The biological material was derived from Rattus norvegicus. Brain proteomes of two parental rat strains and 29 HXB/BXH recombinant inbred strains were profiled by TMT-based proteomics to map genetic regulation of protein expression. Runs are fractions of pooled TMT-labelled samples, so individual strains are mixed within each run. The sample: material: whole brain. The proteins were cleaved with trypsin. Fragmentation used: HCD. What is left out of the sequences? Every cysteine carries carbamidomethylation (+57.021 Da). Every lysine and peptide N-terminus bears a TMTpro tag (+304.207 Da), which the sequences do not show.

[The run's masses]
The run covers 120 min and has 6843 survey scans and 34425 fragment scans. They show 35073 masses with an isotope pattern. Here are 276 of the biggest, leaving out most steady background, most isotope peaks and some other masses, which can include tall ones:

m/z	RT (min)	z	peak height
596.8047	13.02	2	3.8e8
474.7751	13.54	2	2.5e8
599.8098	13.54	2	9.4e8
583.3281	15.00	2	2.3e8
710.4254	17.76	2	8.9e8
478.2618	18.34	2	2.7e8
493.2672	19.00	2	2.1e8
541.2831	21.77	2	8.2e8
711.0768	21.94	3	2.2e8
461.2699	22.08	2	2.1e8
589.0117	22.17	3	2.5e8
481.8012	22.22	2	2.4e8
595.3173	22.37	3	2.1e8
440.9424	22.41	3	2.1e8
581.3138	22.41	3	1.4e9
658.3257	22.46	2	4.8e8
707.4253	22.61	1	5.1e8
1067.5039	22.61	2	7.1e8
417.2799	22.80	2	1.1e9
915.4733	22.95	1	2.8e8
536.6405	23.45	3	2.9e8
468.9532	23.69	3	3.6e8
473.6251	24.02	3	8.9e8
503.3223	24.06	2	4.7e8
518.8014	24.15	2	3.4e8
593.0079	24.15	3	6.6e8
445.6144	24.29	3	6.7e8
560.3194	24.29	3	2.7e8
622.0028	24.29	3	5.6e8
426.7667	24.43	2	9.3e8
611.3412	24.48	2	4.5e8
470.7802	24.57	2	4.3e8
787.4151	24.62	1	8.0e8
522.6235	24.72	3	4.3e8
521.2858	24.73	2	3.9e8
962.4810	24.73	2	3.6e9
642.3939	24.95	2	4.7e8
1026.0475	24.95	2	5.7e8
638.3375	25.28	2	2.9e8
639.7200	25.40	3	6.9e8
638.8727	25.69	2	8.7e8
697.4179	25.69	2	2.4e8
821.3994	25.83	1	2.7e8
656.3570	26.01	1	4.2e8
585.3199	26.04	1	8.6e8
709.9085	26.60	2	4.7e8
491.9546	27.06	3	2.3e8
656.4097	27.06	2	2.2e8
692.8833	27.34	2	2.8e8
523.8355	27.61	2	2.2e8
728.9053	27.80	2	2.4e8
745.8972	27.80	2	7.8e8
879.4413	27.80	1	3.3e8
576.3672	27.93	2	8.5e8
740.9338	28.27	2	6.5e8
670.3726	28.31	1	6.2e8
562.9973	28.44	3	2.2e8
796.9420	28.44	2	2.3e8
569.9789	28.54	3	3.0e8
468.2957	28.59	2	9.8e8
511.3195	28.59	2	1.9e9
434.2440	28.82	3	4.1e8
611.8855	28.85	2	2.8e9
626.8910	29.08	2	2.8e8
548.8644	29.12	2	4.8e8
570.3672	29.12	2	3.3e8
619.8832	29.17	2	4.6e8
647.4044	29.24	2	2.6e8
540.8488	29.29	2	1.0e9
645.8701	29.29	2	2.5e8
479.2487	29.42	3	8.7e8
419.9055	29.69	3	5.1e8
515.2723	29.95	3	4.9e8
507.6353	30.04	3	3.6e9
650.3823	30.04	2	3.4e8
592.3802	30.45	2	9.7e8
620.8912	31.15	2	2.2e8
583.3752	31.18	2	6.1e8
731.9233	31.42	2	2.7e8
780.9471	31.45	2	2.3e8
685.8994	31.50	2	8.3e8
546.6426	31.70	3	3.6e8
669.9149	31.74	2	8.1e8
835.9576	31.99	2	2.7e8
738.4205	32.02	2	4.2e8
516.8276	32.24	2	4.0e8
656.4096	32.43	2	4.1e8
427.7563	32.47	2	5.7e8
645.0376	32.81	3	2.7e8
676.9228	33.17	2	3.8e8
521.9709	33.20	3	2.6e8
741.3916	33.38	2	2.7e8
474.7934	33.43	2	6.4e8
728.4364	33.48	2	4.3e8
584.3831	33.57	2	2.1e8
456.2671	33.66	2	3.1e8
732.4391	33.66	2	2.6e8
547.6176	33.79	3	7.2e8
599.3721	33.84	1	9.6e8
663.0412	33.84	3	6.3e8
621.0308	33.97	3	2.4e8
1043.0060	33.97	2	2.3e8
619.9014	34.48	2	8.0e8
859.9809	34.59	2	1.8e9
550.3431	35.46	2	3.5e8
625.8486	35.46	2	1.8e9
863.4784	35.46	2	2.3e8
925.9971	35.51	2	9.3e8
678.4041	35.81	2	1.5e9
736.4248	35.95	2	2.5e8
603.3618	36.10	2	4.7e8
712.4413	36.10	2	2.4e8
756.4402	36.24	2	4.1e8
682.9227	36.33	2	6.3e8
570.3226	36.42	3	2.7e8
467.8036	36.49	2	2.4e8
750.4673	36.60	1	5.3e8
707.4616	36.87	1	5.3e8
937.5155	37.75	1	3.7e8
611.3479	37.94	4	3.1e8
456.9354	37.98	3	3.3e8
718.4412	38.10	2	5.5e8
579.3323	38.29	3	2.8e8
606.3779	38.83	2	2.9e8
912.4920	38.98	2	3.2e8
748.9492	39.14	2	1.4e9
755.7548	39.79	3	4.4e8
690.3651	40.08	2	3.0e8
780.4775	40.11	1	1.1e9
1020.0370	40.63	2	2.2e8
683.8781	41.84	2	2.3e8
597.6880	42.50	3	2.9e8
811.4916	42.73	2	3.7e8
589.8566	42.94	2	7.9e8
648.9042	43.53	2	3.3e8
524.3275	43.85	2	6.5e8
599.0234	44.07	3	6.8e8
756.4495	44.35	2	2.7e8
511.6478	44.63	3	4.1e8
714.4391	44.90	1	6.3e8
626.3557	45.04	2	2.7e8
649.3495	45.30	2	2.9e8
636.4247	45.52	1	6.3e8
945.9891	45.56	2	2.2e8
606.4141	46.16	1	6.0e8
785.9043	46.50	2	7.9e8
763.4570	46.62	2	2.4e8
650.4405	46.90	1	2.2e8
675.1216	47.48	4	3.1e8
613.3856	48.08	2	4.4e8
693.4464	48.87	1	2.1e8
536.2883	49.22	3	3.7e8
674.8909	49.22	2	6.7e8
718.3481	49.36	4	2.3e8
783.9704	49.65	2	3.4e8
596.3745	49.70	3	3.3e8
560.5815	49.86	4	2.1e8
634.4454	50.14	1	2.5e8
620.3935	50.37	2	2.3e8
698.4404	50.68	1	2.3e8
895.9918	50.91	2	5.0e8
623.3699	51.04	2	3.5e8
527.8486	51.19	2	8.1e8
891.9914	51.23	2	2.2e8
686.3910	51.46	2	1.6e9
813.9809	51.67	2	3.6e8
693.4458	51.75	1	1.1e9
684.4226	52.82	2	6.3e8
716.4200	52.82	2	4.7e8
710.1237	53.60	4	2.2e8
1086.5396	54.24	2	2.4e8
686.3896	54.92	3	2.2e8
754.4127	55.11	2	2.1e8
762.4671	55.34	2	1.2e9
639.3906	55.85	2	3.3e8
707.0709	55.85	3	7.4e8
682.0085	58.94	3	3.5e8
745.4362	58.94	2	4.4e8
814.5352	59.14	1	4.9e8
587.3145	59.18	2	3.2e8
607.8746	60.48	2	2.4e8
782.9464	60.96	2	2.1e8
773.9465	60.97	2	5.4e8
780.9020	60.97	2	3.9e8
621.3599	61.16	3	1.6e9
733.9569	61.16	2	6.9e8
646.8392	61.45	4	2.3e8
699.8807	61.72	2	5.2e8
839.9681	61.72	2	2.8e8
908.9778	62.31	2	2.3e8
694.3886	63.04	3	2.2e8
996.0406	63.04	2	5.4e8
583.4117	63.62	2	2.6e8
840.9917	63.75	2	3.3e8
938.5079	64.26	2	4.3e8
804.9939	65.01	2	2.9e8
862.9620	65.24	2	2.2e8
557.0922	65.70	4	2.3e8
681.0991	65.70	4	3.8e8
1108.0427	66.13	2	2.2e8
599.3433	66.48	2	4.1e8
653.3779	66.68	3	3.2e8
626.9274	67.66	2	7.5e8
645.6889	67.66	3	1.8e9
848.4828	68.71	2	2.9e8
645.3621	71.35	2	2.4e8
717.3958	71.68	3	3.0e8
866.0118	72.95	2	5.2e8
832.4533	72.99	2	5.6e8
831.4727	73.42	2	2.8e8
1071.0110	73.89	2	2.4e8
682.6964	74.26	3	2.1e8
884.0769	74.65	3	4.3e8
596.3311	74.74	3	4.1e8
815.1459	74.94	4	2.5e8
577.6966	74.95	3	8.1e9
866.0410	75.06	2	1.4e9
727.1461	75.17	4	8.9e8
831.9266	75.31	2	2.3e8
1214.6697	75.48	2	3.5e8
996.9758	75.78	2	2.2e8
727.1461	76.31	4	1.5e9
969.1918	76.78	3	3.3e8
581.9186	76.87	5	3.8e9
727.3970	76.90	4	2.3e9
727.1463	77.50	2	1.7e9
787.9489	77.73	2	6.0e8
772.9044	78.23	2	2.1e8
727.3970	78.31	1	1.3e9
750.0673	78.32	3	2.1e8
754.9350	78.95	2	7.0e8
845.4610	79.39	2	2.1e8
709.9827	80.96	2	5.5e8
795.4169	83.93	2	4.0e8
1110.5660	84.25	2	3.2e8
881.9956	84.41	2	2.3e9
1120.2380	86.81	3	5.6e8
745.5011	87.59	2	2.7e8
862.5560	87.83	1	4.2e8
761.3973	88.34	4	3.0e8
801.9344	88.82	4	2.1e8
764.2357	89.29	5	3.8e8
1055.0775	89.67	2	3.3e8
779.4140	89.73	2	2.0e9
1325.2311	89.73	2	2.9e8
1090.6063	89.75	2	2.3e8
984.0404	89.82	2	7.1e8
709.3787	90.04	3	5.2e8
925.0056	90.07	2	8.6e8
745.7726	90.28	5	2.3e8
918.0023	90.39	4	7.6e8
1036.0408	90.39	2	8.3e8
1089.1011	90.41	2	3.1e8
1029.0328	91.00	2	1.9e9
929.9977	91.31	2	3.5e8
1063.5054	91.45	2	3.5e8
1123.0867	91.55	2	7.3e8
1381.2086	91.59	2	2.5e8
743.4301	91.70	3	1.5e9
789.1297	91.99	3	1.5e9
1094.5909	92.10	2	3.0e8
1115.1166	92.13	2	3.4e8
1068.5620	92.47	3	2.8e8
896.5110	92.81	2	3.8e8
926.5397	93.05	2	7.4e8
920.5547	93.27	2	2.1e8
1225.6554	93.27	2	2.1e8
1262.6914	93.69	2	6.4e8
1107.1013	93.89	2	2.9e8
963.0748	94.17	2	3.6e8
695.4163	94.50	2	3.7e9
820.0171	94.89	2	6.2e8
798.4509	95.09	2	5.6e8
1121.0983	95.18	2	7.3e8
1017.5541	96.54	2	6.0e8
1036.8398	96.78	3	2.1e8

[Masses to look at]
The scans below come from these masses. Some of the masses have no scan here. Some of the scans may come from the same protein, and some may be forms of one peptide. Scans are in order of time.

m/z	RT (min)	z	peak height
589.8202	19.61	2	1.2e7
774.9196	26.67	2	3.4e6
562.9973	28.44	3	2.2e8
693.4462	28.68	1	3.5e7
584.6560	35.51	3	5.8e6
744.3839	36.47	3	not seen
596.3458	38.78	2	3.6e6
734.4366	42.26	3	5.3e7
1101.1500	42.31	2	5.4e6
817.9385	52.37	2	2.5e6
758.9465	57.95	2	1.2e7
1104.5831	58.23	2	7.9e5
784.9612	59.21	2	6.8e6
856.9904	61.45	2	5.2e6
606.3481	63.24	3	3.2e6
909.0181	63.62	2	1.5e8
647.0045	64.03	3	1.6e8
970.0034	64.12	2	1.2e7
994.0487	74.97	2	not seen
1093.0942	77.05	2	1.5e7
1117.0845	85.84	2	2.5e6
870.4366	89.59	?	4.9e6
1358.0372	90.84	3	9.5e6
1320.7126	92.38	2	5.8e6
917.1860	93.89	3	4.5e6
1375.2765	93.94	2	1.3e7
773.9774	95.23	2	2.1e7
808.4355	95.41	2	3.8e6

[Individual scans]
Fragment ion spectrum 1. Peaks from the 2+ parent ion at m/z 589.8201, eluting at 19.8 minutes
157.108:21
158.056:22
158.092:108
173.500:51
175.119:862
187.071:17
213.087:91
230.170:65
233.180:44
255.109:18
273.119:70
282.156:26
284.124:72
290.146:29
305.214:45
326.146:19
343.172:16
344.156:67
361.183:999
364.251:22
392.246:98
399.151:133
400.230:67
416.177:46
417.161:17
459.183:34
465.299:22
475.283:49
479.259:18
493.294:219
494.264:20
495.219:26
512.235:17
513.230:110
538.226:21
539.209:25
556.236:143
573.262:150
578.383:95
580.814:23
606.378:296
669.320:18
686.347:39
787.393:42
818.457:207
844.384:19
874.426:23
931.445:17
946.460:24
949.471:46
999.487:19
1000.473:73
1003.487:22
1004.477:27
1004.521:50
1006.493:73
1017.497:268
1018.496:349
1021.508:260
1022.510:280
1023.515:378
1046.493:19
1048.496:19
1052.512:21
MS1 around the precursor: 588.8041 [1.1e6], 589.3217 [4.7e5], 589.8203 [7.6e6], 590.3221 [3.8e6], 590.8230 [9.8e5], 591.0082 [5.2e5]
Sequences that fit:
  STLPDADR: 99%
Fragment ions:
175.119  y1 +R
290.146  y2 +D
361.183  y3 +A
573.262  y5 +PD
686.347  y6 +L
787.393  y7 +T
392.246  b1 +S
493.294  b2 +T
606.378  b3 +L
818.457  b5 +PD
1004.521  b7 +AD
157.108  y1-18
158.092  y1-17
273.119  y2-17
343.172  y3-18
344.156  y3-17
459.183  y4-17
556.236  y5-17
669.320  y6-17
475.283  b2-18
364.251  a1
465.299  a2
578.383  a3
580.814  parent-18^2
187.071  DA internal
213.087  PD internal
284.124  PDA internal
399.151  PDAD internal
305.214  intact tag

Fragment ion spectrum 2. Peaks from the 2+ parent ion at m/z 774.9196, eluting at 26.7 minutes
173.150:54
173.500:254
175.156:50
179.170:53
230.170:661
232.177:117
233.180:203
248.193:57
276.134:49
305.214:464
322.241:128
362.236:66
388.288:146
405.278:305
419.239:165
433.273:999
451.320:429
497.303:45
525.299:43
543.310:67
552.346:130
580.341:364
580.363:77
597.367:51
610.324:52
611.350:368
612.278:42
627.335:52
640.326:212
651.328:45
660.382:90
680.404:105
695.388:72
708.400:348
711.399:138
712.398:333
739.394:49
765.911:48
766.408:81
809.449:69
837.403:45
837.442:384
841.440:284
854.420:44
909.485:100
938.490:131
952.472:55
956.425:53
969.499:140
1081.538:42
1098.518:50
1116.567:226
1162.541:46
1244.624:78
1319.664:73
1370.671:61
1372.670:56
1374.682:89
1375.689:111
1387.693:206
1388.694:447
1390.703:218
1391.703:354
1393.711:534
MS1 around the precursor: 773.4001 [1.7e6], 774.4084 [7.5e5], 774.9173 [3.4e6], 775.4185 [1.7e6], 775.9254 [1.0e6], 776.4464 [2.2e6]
Sequences that fit:
  QFQETCK: 99%
Fragment ions:
451.320  y1 +K
611.350  y2 +C
712.398  y3 +T
841.440  y4 +E
969.499  y5 +Q
1116.567  y6 +F
433.273  b1 +Q
580.341  b2 +F
708.400  b3 +Q
837.442  b4 +E
938.490  b5 +T
1098.518  b6 +C
952.472  y5-17
405.278  a1
552.346  a2
680.404  a3
809.449  a4
765.911  parent-18^2
766.408  parent-17^2
276.134  FQ internal
305.214  intact tag

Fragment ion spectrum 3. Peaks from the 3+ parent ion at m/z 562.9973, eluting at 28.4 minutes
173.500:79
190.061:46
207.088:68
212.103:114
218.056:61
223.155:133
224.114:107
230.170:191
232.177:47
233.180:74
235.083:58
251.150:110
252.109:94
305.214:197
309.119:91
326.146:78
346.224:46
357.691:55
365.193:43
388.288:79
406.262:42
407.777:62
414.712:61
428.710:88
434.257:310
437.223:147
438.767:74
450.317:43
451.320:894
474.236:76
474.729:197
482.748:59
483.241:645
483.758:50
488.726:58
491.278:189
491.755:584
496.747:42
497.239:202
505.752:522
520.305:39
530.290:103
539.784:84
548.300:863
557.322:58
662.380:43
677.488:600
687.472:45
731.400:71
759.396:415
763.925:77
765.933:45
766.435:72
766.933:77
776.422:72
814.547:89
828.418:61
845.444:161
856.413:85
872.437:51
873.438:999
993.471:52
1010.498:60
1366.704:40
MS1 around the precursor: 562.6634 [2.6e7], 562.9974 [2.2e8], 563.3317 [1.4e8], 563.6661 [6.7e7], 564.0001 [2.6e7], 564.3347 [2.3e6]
Sequences that fit:
  EGGPNNHLLK: 99%
Fragment ions:
451.320  y1 +K
677.488  y3 +LL
814.547  y4 +H
407.777  y4^2
434.257  b1 +E
491.278  b2 +G
548.300  b3 +G
759.396  b5 +PN
873.438  b6 +N
1010.498  b7 +H
505.752  b7^2
530.290  b3-18
856.413  b6-17
993.471  b7-17
496.747  b7-18^2
497.239  b7-17^2
406.262  a1
520.305  a3
731.400  a5
845.444  a6
557.322  parent-17^3
212.103  PN internal
223.155  HL-28 internal
224.114  NH-28 internal
251.150  HL internal
252.109  NH internal
326.146  PNN internal
365.193  NHL internal
305.214  intact tag

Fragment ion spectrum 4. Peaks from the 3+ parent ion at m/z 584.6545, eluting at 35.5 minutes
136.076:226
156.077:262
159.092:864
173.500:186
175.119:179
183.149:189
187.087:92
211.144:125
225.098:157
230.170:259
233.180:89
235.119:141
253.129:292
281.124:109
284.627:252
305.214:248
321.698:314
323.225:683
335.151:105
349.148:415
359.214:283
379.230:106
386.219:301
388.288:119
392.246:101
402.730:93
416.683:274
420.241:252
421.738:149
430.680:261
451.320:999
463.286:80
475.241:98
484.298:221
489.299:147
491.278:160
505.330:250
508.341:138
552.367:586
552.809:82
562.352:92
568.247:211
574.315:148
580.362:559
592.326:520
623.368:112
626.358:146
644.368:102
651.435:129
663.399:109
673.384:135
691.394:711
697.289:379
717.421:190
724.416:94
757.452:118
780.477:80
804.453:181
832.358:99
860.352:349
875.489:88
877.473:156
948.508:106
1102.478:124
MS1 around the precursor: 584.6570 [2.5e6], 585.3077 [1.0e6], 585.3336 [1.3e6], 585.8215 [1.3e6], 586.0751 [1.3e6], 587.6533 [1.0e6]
Sequences that fit:
  DATVWASHEK: 99%
Fragment ions:
451.320  y1 +K
580.362  y2 +E
717.421  y3 +H
359.214  y3^2
804.453  y4 +S
402.730  y4^2
875.489  y5 +A
420.241  b1 +D
491.278  b2 +A
592.326  b3 +T
691.394  b4 +V
877.473  b5 +W
948.508  b6 +A
562.352  y2-18
574.315  b3-18
673.384  b4-18
392.246  a1
463.286  a2
663.399  a4
159.092  immonium W
305.214  intact tag

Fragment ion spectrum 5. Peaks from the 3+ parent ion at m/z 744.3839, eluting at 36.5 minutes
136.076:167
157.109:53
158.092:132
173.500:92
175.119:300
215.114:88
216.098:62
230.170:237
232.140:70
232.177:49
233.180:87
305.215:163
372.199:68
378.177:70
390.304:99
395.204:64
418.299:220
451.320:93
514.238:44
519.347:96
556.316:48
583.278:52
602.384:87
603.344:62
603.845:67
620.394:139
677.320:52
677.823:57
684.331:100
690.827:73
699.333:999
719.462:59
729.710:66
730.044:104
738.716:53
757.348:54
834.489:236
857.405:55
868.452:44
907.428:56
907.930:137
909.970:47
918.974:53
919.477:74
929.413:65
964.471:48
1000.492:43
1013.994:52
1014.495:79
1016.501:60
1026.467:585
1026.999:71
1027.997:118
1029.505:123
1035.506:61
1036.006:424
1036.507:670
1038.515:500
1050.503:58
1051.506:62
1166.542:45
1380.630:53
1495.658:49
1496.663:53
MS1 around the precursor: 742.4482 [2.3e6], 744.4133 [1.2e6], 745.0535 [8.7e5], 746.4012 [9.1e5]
Sequences that fit:
  LTTVDSQRPGGMTSTYGR: 99%
Fragment ions:
175.119  y1 +R
232.140  y2 +G
395.204  y3 +Y
583.278  y5 +ST
684.331  y6 +T
929.413  y9 +GGM
1026.467  y10 +P
699.333  y13^2 +SQR
907.428  y17^2
418.299  b1 +L
519.347  b2 +T
620.394  b3 +T
719.462  b4 +V
834.489  b5 +D
603.344  b8^2 +SQR
868.452  b14^2
918.974  b15^2 +T
157.109  y1-18
158.092  y1-17
215.114  y2-17
378.177  y3-17
1380.630  y13-17
1495.658  y14-17
602.384  b3-18
909.970  b15-18^2
390.304  a1
738.716  parent-17^3
216.098  SQ internal
372.199  SQR internal
136.076  immonium Y
305.215  intact tag
603.845  b8^2 isotope
919.477  b15^2 isotope
1496.663  y14-17 isotope

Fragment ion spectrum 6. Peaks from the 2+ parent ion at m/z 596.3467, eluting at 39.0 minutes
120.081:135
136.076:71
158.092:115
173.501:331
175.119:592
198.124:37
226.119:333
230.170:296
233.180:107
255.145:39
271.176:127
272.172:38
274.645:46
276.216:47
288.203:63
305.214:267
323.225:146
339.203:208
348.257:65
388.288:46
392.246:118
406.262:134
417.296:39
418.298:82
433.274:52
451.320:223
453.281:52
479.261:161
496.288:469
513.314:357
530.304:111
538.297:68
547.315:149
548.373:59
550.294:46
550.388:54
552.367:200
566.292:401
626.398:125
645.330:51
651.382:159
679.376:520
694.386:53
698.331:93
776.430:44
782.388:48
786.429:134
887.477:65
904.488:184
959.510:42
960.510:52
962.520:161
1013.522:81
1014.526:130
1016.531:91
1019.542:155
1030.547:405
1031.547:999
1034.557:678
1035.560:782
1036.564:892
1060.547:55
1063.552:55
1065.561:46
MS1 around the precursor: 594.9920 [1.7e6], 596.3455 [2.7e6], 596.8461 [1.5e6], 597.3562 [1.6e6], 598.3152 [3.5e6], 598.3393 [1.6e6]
Sequences that fit:
  TCLPQIR: 99%
Fragment ions:
175.119  y1 +R
288.203  y2 +I
513.314  y4 +PQ
626.398  y5 +L
786.429  y6 +C
406.262  b1 +T
566.292  b2 +C
679.376  b3 +L
776.430  b4 +P
904.488  b5 +Q
158.092  y1-17
271.176  y2-17
496.288  y4-17
538.297  a2
651.382  a3
339.203  LPQ internal
305.214  intact tag

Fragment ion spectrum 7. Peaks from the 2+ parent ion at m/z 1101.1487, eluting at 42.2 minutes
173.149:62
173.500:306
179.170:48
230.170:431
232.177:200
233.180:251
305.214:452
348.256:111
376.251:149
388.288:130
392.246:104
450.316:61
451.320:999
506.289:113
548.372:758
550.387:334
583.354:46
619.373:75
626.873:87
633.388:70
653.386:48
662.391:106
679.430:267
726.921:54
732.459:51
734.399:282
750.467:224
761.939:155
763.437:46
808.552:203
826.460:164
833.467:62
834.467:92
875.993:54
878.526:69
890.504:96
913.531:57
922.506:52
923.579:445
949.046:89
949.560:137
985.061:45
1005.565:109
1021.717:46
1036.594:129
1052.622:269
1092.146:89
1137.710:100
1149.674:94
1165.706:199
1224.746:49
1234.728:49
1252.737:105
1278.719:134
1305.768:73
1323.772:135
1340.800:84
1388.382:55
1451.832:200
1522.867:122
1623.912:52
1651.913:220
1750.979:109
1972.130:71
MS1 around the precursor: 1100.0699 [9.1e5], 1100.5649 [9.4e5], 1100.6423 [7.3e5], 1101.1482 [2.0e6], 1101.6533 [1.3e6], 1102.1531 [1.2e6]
Sequences that fit:
  AKDELSAQAEVK: 99%
Fragment ions:
451.320  y1 +K
550.387  y2 +V
679.430  y3 +E
750.467  y4 +A
878.526  y5 +Q
949.560  y6 +A
1036.594  y7 +S
1149.674  y8 +L
1278.719  y9 +E
913.531  y11^2 +KD
376.251  b1 +A
808.552  b2 +K
923.579  b3 +D
1052.622  b4 +E
1165.706  b5 +L
1252.737  b6 +S
626.873  b6^2
1323.772  b7 +A
662.391  b7^2
1451.832  b8 +Q
1522.867  b9 +A
761.939  b9^2
1651.913  b10 +E
826.460  b10^2
1750.979  b11 +V
875.993  b11^2
732.459  y4-18
1234.728  b6-18
1305.768  b7-18
653.386  b7-18^2
348.256  a1
1137.710  a5
1224.746  a6
1623.912  a10
1092.146  parent-18^2
305.214  intact tag

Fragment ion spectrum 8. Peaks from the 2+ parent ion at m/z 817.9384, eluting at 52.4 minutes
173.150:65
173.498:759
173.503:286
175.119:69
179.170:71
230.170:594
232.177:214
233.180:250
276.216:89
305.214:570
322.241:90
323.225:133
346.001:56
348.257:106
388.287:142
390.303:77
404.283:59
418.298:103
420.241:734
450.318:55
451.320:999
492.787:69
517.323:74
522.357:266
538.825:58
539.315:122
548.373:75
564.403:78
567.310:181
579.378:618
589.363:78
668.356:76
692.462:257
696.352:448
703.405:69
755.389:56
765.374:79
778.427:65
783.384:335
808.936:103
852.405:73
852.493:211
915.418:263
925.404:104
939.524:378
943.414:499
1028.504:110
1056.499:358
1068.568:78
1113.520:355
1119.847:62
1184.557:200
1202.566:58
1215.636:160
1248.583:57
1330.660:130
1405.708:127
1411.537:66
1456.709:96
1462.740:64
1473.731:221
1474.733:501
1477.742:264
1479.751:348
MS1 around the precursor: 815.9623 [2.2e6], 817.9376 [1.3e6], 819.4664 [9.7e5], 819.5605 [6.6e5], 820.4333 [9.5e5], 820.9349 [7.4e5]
Sequences that fit:
  DFESCLGAK: 99%
Fragment ions:
451.320  y1 +K
522.357  y2 +A
579.378  y3 +G
692.462  y4 +L
852.493  y5 +C
939.524  y6 +S
1068.568  y7 +E
1215.636  y8 +F
420.241  b1 +D
567.310  b2 +F
696.352  b3 +E
783.384  b4 +S
943.414  b5 +C
1056.499  b6 +L
1113.520  b7 +G
1184.557  b8 +A
765.374  b4-18
925.404  b5-18
539.315  a2
668.356  a3
755.389  a4
915.418  a5
1028.504  a6
808.936  parent-18^2
305.214  intact tag

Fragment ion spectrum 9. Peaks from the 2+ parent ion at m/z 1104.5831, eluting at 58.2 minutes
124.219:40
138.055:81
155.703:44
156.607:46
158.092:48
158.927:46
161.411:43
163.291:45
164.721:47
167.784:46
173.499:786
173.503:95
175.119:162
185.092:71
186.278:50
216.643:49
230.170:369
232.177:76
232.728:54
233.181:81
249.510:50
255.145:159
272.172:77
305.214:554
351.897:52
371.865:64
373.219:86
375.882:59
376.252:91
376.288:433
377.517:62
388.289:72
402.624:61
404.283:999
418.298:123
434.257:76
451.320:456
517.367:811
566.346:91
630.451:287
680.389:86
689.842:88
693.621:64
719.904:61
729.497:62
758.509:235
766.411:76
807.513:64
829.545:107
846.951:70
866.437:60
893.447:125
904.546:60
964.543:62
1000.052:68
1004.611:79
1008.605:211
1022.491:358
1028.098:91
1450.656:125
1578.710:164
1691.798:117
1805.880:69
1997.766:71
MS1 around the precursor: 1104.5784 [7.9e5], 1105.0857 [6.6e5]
Sequences that fit:
  VLIQANQDENFGTTTPR: 99%
Fragment ions:
175.119  y1 +R
272.172  y2 +P
373.219  y3 +T
893.447  y8
1022.491  y9 +E
1450.656  y13
1578.710  y14 +Q
1691.798  y15 +I
404.283  b1 +V
517.367  b2 +L
630.451  b3 +I
758.509  b4 +Q
829.545  b5 +A
158.092  y1-17
255.145  y2-17
376.288  a1
305.214  intact tag

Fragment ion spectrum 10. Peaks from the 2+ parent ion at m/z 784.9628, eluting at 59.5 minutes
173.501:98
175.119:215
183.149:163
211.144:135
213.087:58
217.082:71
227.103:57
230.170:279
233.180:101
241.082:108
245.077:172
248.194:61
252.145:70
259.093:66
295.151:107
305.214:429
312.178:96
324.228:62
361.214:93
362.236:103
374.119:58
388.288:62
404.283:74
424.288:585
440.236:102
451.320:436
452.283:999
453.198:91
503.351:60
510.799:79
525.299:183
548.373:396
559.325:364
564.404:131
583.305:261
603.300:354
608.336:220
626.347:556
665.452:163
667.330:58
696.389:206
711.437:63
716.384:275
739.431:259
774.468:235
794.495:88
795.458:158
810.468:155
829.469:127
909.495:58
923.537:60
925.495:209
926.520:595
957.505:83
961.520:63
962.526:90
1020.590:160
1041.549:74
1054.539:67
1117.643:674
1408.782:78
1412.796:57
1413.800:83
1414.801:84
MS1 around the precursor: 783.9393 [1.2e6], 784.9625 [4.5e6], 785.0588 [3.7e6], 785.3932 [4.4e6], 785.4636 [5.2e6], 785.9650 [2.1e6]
Sequences that fit:
  FPPEETLK: 99%
Fragment ions:
451.320  y1 +K
564.404  y2 +L
665.452  y3 +T
794.495  y4 +E
923.537  y5 +E
1020.590  y6 +P
510.799  y6^2
1117.643  y7 +P
559.325  y7^2
452.283  b1 +F
424.288  a1
453.198  PPEE internal
667.330  PPEETL internal
305.214  intact tag

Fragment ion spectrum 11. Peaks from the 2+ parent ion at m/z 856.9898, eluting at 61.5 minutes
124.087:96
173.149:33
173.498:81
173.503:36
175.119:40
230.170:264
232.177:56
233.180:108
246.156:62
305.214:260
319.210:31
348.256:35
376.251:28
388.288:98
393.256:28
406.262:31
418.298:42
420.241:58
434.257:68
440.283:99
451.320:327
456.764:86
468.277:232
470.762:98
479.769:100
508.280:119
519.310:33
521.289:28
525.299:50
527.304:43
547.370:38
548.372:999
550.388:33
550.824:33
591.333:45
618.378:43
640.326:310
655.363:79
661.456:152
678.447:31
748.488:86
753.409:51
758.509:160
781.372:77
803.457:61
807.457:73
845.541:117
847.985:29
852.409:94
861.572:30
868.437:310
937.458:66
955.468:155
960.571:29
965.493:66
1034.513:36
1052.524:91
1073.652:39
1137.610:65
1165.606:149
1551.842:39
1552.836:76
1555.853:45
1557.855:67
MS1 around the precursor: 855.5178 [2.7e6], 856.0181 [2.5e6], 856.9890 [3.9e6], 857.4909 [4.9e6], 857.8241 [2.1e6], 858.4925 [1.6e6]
Sequences that fit:
  ESMEAISPLK: 70%
  ESMEAISLPK: 30%
These differ by one swap of neighbours.
Fragment ions (top candidate):
451.320  y1 +K
661.456  y3 +PL
748.488  y4 +S
861.572  y5 +I
434.257  b1 +E
521.289  b2 +S
781.372  b4 +ME
852.409  b5 +A
965.493  b6 +I
1052.524  b7 +S
1034.513  b7-18
406.262  a1
847.985  parent-18^2
305.214  intact tag

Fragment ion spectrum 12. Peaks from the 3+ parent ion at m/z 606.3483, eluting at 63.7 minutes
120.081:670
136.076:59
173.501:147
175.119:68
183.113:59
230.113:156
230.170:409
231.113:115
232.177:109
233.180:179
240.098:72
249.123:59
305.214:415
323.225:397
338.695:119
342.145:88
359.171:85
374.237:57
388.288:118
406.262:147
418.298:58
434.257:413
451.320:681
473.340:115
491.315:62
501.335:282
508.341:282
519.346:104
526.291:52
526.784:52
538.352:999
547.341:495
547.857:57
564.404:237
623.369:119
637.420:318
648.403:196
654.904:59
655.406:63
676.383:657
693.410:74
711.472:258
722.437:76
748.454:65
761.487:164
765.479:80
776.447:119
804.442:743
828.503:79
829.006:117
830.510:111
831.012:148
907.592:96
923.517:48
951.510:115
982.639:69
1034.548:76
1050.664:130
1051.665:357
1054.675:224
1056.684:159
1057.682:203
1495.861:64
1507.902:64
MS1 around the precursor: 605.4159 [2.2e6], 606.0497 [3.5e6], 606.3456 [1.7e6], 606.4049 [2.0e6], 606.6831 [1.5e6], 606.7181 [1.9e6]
Sequences that fit:
  ELEQFTQVSK: 99%
Fragment ions:
451.320  y1 +K
538.352  y2 +S
637.420  y3 +V
765.479  y4 +Q
434.257  b1 +E
547.341  b2 +L
676.383  b3 +E
804.442  b4 +Q
951.510  b5 +F
748.454  y4-17
374.237  y4-18^2
1034.548  b6-18
406.262  a1
519.346  a2
776.447  a4
923.517  a5
230.113  TQ internal
231.113  FT-18 internal
249.123  FT internal
120.081  immonium F
305.214  intact tag

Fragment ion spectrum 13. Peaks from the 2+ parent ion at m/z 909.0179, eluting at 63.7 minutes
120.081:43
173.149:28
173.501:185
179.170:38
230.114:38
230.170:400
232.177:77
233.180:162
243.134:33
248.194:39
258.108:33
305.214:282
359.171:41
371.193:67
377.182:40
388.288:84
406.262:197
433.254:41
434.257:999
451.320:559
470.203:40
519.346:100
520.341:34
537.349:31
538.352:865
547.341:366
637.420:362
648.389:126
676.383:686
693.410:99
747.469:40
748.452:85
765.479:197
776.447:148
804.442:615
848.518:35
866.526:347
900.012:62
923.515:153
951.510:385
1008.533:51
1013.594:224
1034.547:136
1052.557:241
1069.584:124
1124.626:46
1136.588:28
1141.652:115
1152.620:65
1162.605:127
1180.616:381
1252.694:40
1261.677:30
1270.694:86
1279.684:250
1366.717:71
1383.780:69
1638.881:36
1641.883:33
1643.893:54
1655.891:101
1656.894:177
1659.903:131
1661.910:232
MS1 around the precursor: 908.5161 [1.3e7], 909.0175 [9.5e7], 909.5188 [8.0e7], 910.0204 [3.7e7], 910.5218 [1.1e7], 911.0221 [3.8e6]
Same neutral mass as scan 12, in a different charge state and at about the same time. Shared peaks include that scan's b2, b3, b4, b5, y1, y2, y3 and y4.
Sequences that fit:
  ELEQFTQVSK: 99%
Fragment ions:
451.320  y1 +K
538.352  y2 +S
637.420  y3 +V
765.479  y4 +Q
866.526  y5 +T
1013.594  y6 +F
1141.652  y7 +Q
1270.694  y8 +E
1383.780  y9 +L
434.257  b1 +E
547.341  b2 +L
676.383  b3 +E
804.442  b4 +Q
951.510  b5 +F
1052.557  b6 +T
1180.616  b7 +Q
1279.684  b8 +V
1366.717  b9 +S
520.341  y2-18
747.469  y4-18
748.452  y4-17
848.518  y5-18
1124.626  y7-17
1252.694  y8-18
1034.547  b6-18
1162.605  b7-18
1261.677  b8-18
406.262  a1
519.346  a2
648.389  a3
776.447  a4
923.515  a5
1152.620  a7
900.012  parent-18^2
230.114  TQ internal
243.134  LE internal
258.108  EQ internal
359.171  QFT-18 internal
371.193  LEQ internal
377.182  QFT internal
120.081  immonium F
305.214  intact tag

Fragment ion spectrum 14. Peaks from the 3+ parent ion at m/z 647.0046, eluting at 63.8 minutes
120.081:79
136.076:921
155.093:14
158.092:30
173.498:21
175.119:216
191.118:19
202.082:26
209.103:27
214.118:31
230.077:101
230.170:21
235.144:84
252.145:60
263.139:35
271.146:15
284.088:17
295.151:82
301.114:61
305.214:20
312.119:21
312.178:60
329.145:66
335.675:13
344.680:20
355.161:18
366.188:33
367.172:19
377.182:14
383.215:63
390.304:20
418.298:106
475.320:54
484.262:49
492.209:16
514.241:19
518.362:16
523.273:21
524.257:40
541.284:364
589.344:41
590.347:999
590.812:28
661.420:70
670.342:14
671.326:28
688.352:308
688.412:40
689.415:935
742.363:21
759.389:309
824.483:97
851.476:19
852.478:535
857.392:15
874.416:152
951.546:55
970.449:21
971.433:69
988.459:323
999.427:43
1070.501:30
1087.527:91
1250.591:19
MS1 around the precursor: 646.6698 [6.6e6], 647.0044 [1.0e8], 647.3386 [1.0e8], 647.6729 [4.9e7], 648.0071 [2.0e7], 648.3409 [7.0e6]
Sequences that fit:
  LGDVYVNDAFGTAHR: 99%
Fragment ions:
175.119  y1 +R
312.178  y2 +H
383.215  y3 +A
484.262  y4 +T
541.284  y5 +G
271.146  y5^2
688.352  y6 +F
344.680  y6^2
759.389  y7 +A
874.416  y8 +D
988.459  y9 +N
1087.527  y10 +V
1250.591  y11 +Y
418.298  b1 +L
475.320  b2 +G
590.347  b3 +D
689.415  b4 +V
852.478  b5 +Y
951.546  b6 +V
158.092  y1-17
295.151  y2-17
366.188  y3-17
523.273  y5-18
524.257  y5-17
670.342  y6-18
671.326  y6-17
335.675  y6-18^2
742.363  y7-17
857.392  y8-17
970.449  y9-18
971.433  y9-17
1070.501  y10-17
390.304  a1
661.420  a4
824.483  a5
202.082  ND-28 internal
209.103  AH internal
214.118  VN internal
230.077  ND internal
235.144  VY-28 internal
263.139  VY internal
301.114  NDA internal
329.145  VND internal
367.172  GTAH internal
377.182  YVN internal
492.209  YVND internal
120.081  immonium F
136.076  immonium Y
305.214  intact tag

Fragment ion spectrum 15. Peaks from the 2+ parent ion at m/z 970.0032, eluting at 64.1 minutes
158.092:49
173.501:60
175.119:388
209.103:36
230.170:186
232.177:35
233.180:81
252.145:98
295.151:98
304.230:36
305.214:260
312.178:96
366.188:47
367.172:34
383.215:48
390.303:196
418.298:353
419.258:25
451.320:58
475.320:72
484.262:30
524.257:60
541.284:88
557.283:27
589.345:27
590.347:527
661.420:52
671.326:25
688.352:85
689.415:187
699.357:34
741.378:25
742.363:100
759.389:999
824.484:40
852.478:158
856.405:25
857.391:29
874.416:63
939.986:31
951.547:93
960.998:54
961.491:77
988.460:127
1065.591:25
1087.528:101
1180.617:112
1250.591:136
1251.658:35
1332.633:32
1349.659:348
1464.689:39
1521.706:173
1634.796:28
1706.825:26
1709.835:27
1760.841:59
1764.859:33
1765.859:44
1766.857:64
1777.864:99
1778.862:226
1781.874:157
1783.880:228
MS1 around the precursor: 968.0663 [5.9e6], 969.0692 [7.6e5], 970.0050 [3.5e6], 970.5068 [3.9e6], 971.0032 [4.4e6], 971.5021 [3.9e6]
Same neutral mass as scan 14, at another charge and at about the same time. The peaks in common include that scan's y4, y5, y6, y7, y8, y9, y10 and y11.
Sequences that fit:
  LGDVYVNDAFGTAHR: 99%
Fragment ions:
175.119  y1 +R
312.178  y2 +H
383.215  y3 +A
484.262  y4 +T
541.284  y5 +G
688.352  y6 +F
759.389  y7 +A
874.416  y8 +D
988.460  y9 +N
1087.528  y10 +V
1250.591  y11 +Y
1349.659  y12 +V
1464.689  y13 +D
1521.706  y14 +G
418.298  b1 +L
475.320  b2 +G
590.347  b3 +D
689.415  b4 +V
852.478  b5 +Y
951.547  b6 +V
1065.591  b7 +N
1180.617  b8 +D
1251.658  b9 +A
158.092  y1-17
295.151  y2-17
366.188  y3-17
524.257  y5-17
671.326  y6-17
741.378  y7-18
742.363  y7-17
856.405  y8-18
857.391  y8-17
1332.633  y12-17
390.303  a1
661.420  a4
824.484  a5
960.998  parent-18^2
961.491  parent-17^2
209.103  AH internal
367.172  GTAH internal
305.214  intact tag

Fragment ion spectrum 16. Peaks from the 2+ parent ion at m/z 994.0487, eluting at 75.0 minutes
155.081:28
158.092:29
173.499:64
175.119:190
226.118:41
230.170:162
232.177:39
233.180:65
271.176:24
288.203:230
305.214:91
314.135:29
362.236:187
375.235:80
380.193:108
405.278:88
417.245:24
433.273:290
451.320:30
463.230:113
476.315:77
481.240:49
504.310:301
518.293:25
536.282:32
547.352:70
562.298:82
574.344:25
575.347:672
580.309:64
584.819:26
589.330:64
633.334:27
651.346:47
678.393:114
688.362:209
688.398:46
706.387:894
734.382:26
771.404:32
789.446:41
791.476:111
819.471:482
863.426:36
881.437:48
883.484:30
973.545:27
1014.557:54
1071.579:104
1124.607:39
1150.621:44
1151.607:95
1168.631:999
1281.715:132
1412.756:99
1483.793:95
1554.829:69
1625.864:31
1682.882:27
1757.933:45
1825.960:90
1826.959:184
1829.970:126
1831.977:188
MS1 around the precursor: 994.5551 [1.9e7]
Sequences that fit:
  GAAAMIPGPQTVATEIR: 99%
Fragment ions:
175.119  y1 +R
288.203  y2 +I
417.245  y3 +E
518.293  y4 +T
589.330  y5 +A
688.398  y6 +V
789.446  y7 +T
1014.557  y9 +PQ
1071.579  y10 +G
1168.631  y11 +P
584.819  y11^2
1281.715  y12 +I
1412.756  y13 +M
1483.793  y14 +A
1554.829  y15 +A
1625.864  y16 +A
362.236  b1 +G
433.273  b2 +A
504.310  b3 +A
575.347  b4 +A
706.387  b5 +M
819.471  b6 +I
973.545  b8 +PG
158.092  y1-17
271.176  y2-17
1150.621  y11-18
1151.607  y11-17
1682.882  b15-17
405.278  a2
476.315  a3
547.352  a4
678.393  a5
791.476  a6
155.081  PG internal
226.118  PQ internal
380.193  PGPQ internal
481.240  PGPQT internal
580.309  PGPQTV internal
305.214  intact tag

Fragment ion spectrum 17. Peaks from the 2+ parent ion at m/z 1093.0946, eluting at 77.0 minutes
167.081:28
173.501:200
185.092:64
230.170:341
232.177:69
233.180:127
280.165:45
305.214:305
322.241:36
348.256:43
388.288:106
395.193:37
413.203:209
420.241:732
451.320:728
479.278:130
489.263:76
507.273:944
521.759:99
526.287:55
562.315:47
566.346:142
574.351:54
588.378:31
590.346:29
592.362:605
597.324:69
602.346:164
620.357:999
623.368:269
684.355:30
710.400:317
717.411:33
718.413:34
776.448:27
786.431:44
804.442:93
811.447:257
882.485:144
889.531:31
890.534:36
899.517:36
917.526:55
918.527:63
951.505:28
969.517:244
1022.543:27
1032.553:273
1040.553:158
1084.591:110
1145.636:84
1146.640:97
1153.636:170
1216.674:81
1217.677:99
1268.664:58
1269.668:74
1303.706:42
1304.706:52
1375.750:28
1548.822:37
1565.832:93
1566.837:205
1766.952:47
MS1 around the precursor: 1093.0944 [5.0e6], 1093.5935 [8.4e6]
Sequences that fit:
  DSLPSLDLASATSGDK: 99%
Fragment ions:
451.320  y1 +K
566.346  y2 +D
623.368  y3 +G
710.400  y4 +S
811.447  y5 +T
882.485  y6 +A
969.517  y7 +S
1040.553  y8 +A
1153.636  y9 +L
1268.664  y10 +D
1565.832  y13 +PSL
420.241  b1 +D
507.273  b2 +S
620.357  b3 +L
717.411  b4 +P
804.442  b5 +S
917.526  b6 +L
1032.553  b7 +D
1145.636  b8 +L
1216.674  b9 +A
1303.706  b10 +S
951.505  y7-18
1022.543  y8-18
489.263  b2-18
602.346  b3-18
786.431  b5-18
899.517  b6-18
479.278  a2
592.362  a3
776.448  a5
889.531  a6
1084.591  parent-17^2
167.081  PS-18 internal
185.092  PS internal
413.203  PSLD internal
526.287  PSLDL internal
597.324  PSLDLA internal
305.214  intact tag
918.527  b6 isotope
1146.640  b8 isotope
1217.677  b9 isotope
1269.668  y10 isotope
1304.706  b10 isotope

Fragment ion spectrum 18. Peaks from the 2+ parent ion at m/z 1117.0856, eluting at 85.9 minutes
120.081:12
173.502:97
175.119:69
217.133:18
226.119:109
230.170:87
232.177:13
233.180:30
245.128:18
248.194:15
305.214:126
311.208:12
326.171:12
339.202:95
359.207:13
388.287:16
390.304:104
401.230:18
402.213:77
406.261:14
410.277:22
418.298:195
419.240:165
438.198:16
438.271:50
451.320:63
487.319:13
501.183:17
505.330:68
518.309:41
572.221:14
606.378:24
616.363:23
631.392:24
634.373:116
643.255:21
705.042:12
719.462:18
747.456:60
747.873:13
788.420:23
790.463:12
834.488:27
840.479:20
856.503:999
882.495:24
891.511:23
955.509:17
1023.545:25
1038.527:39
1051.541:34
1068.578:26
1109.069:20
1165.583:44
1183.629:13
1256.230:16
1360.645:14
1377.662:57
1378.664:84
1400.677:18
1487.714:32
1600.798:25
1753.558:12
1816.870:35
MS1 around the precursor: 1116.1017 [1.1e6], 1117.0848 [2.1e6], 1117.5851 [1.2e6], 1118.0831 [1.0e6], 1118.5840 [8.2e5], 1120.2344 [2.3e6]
Sequences that fit:
  ISELSGCNPDPQIVPFR: 99%
Fragment ions:
175.119  y1 +R
419.240  y3 +PF
518.309  y4 +V
631.392  y5 +I
856.503  y7 +PQ
1068.578  y9 +PD
418.298  b1 +I
505.330  b2 +S
634.373  b3 +E
747.456  b4 +L
834.488  b5 +S
891.511  b6 +G
1051.541  b7 +C
1165.583  b8 +N
1377.662  b10 +PD
401.230  y3-18
402.213  y3-17
487.319  b2-18
616.363  b3-18
1360.645  b10-17
390.304  a1
606.378  a3
719.462  a4
1023.545  a7
217.133  PF-28 internal
226.119  PQ internal
245.128  PF internal
339.202  PQI internal
438.198  PDPQ internal
438.271  PQIV internal
120.081  immonium F
305.214  intact tag
1378.664  b10 isotope

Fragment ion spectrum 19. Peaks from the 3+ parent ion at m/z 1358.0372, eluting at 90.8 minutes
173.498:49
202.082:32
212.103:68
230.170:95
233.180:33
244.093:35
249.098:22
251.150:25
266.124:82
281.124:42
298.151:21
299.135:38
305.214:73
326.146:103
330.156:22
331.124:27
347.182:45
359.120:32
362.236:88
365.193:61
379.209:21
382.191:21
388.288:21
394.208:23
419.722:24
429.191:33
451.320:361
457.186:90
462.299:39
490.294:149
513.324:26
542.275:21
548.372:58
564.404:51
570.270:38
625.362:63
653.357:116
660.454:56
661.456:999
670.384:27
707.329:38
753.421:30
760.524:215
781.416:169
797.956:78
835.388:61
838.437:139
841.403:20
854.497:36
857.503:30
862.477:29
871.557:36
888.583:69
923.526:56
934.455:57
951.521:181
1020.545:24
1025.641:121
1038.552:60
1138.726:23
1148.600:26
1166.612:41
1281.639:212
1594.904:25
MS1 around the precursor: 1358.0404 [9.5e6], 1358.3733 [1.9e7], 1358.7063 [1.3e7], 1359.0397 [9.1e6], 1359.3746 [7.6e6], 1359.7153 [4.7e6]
Sequences that fit:
  GQYQGLSQDPNSLSNLDQDLPNNMIHQVPIK: 99%
Fragment ions:
451.320  y1 +K
564.404  y2 +I
661.456  y3 +P
760.524  y4 +V
888.583  y5 +Q
1025.641  y6 +H
513.324  y6^2
1138.726  y7 +I
1594.904  y11
797.956  y11^2
854.497  y12^2 +L
362.236  b1 +G
490.294  b2 +Q
653.357  b3 +Y
781.416  b4 +Q
838.437  b5 +G
951.521  b6 +L
1038.552  b7 +S
1166.612  b8 +Q
1281.639  b9 +D
871.557  y5-17
1020.545  b7-18
1148.600  b8-18
462.299  a2
625.362  a3
753.421  a4
923.526  a6
202.082  NS internal
212.103  PN internal
244.093  QD internal
251.150  IH internal
266.124  HQ internal
281.124  PNS-18 internal
299.135  PNS internal
326.146  PNN internal
331.124  SQD internal
359.120  DQD internal
365.193  HQV internal
379.209  IHQ internal
382.191  MIH internal
457.186  PNNM internal
570.270  PNNMI internal
707.329  PNNMIH internal
305.214  intact tag

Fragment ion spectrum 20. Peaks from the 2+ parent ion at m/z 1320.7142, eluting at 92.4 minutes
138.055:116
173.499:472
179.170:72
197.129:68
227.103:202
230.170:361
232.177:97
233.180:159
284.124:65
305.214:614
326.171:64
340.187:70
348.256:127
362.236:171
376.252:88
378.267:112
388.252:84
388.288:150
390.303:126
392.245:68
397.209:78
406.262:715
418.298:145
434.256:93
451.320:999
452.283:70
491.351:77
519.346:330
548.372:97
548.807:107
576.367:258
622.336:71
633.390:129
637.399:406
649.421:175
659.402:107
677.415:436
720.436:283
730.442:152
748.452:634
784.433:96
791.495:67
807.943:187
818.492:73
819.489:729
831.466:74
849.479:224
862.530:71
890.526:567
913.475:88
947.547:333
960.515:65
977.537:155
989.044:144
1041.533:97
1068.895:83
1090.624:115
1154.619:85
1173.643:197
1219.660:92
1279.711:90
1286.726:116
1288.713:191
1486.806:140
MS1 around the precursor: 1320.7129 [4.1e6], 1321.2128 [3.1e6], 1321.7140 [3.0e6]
Sequences that fit:
  TLGTAAAGPELAELQEM[+15.9949]WK: 99%
Fragment ions:
451.320  y1 +K
637.399  y2 +W
784.433  y3 +M[+15.9949]
913.475  y4 +E
1041.533  y5 +Q
1154.619  y6 +L
406.262  b1 +T
519.346  b2 +L
576.367  b3 +G
677.415  b4 +T
748.452  b5 +A
819.489  b6 +A
890.526  b7 +A
947.547  b8 +G
1173.643  b10 +PE
1286.726  b11 +L
1486.806  b13 +AE
720.436  y3-64
849.479  y4-64
977.537  y5-64
1090.624  y6-64
1219.660  y7-64
659.402  b4-18
730.442  b5-18
378.267  a1
491.351  a2
548.372  a3
649.421  a4
791.495  a6
862.530  a7
1288.713  parent-64^2
227.103  PE internal
284.124  GPE internal
340.187  PEL internal
397.209  GPEL internal
305.214  intact tag

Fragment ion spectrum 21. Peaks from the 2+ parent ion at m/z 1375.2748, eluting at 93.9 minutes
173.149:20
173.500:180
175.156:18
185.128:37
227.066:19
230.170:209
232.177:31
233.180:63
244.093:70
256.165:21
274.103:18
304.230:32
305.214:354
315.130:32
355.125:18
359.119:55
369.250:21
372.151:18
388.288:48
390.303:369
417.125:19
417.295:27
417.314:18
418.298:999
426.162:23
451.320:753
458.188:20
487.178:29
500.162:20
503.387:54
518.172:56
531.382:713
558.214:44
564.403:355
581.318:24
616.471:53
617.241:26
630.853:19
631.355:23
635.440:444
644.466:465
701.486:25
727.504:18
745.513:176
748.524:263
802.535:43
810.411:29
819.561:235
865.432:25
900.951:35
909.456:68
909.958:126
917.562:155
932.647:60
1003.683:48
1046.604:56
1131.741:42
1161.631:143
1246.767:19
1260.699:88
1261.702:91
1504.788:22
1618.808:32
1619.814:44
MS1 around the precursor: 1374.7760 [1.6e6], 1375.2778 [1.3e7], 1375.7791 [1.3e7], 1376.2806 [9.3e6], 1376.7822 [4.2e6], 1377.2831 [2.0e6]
Sequences that fit:
  IIITGDEDVDQDQALALAIK: 99%
Fragment ions:
451.320  y1 +K
564.403  y2 +I
635.440  y3 +A
748.524  y4 +L
819.561  y5 +A
932.647  y6 +L
1003.683  y7 +A
1131.741  y8 +Q
1246.767  y9 +D
418.298  b1 +I
531.382  b2 +I
644.466  b3 +I
745.513  b4 +T
802.535  b5 +G
917.562  b6 +D
1046.604  b7 +E
1161.631  b8 +D
1260.699  b9 +V
1618.808  b12 +DQD
727.504  b4-18
390.303  a1
503.387  a2
616.471  a3
185.128  AL internal
244.093  DQ internal
256.165  ALA internal
274.103  TGD internal
315.130  DQA internal
359.119  DQD internal
369.250  ALAL internal
372.151  QDQ internal
417.125  GDED internal
458.188  DVDQ internal
487.178  DQDQ internal
305.214  intact tag
1261.702  b9 isotope
1619.814  b12 isotope

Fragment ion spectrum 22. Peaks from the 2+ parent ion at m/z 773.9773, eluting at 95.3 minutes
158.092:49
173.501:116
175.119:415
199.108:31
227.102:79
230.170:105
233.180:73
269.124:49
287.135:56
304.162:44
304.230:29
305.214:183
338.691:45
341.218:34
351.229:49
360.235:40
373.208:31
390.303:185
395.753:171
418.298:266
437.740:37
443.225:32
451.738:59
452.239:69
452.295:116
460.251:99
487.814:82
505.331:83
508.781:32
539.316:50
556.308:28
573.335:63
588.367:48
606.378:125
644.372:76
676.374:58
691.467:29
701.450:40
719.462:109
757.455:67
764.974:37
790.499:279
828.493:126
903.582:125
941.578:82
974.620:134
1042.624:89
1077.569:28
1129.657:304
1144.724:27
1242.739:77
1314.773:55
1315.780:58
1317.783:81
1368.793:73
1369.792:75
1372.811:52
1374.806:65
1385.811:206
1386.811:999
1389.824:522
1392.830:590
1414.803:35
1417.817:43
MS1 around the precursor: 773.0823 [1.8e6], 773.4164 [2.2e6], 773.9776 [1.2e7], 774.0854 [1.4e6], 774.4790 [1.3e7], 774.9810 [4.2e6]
Sequences that fit:
  LSTIALALGVER: 99%
Fragment ions:
175.119  y1 +R
304.162  y2 +E
460.251  y4 +GV
573.335  y5 +L
644.372  y6 +A
757.455  y7 +L
828.493  y8 +A
941.578  y9 +I
1042.624  y10 +T
1129.657  y11 +S
418.298  b1 +L
505.331  b2 +S
606.378  b3 +T
719.462  b4 +I
790.499  b5 +A
903.582  b6 +L
974.620  b7 +A
1144.724  b9 +LG
158.092  y1-17
287.135  y2-17
443.225  y4-17
556.308  y5-17
588.367  b3-18
701.450  b4-18
390.303  a1
691.467  a4
764.974  parent-18^2
341.218  ALGV internal
373.208  STIA internal
305.214  intact tag

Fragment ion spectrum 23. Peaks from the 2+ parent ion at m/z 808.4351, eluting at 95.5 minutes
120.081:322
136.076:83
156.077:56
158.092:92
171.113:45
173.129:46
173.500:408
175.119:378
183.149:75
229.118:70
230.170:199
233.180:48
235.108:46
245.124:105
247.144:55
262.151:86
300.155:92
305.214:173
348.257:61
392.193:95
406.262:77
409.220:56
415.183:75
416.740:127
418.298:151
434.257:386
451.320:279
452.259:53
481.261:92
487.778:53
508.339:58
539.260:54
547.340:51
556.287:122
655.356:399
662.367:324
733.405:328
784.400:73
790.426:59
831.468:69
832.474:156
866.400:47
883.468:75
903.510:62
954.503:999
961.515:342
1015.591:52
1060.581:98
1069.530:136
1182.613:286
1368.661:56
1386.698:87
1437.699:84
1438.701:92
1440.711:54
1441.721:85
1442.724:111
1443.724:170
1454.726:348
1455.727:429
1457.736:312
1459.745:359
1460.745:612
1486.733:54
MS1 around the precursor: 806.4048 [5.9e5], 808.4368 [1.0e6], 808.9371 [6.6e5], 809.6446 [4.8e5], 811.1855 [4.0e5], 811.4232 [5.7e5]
Sequences that fit:
  ELDAVEVFFSR: 99%
Fragment ions:
175.119  y1 +R
262.151  y2 +S
409.220  y3 +F
556.287  y4 +F
655.356  y5 +V
784.400  y6 +E
883.468  y7 +V
954.503  y8 +A
1069.530  y9 +D
1182.613  y10 +L
434.257  b1 +E
547.340  b2 +L
662.367  b3 +D
733.405  b4 +A
832.474  b5 +V
961.515  b6 +E
1060.581  b7 +V
158.092  y1-17
245.124  y2-17
392.193  y3-17
539.260  y4-17
406.262  a1
171.113  AV internal
229.118  LD internal
235.108  FS internal
247.144  VF internal
300.155  LDA internal
415.183  DAVE internal
120.081  immonium F
305.214  intact tag

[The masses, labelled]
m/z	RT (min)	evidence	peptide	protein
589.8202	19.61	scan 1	STLPDADR	Actn4
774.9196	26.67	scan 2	QFQETCK	Taok2 (or a close relative)
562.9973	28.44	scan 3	EGGPNNHLLK	Cpe
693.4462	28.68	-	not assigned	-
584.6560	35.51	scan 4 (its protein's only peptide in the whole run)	DATVWASHEK	Shmt1 (rests on one peptide)
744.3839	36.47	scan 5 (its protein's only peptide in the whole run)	LTTVDSQRPGGMTSTYGR	Supt5h (rests on one peptide)
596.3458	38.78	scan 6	TCLPQIR	Cpne3
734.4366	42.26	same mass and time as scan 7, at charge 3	AKDELSAQAEVK	Sptbn2
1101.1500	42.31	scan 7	AKDELSAQAEVK	Sptbn2
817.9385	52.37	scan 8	DFESCLGAK	Aco1
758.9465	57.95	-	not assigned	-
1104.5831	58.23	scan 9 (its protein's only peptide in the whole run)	VLIQANQDENFGTTTPR	Nup107 (rests on one peptide)
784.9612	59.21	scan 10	FPPEETLK	Cpe
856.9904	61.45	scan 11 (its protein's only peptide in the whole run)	ESMEAISPLK (uncertain)	Actl6a, if the peptide is right (rests on one peptide)
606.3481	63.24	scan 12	ELEQFTQVSK	Ndufb10
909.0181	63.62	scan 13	ELEQFTQVSK	Ndufb10
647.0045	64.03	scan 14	LGDVYVNDAFGTAHR	Pgk1
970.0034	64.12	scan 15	LGDVYVNDAFGTAHR	Pgk1
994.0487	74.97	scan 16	GAAAMIPGPQTVATEIR	Epb41l1
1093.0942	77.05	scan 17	DSLPSLDLASATSGDK	Wdr44
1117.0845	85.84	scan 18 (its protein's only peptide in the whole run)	ISELSGCNPDPQIVPFR	L2hgdh (rests on one peptide)
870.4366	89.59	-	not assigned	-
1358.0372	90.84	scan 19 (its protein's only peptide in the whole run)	GQYQGLSQDPNSLSNLDQDLPNNMIHQVPIK	Uggt1 (rests on one peptide)
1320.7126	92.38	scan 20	TLGTAAAGPELAELQEM[+15.9949]WK	Sptbn2
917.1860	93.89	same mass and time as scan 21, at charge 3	IIITGDEDVDQDQALALAIK	Epb41l1
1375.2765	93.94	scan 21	IIITGDEDVDQDQALALAIK	Epb41l1
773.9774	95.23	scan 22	LSTIALALGVER	Ppp2r1a
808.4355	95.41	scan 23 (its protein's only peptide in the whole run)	ELDAVEVFFSR	Abhd17c (rests on one peptide)

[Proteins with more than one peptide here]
- Scans 3 and 10: 2 peptides of Carboxypeptidase E (Cpe, P15087). These scans cover residues 204-213 and 348-355 of its 476 residues.
- Scans 7 and 20: 2 peptides of Spectrin beta chain, non-erythrocytic 2 (Sptbn2, Q9QWN8). These scans cover residues 1553-1571 and 1617-1628 of its 2388 residues.
- Scans 16 and 21: 2 peptides of Band 4.1-like protein 1 (Epb41l1, Q9WTP0). These scans cover residues 763-779 and 826-845 of its 879 residues.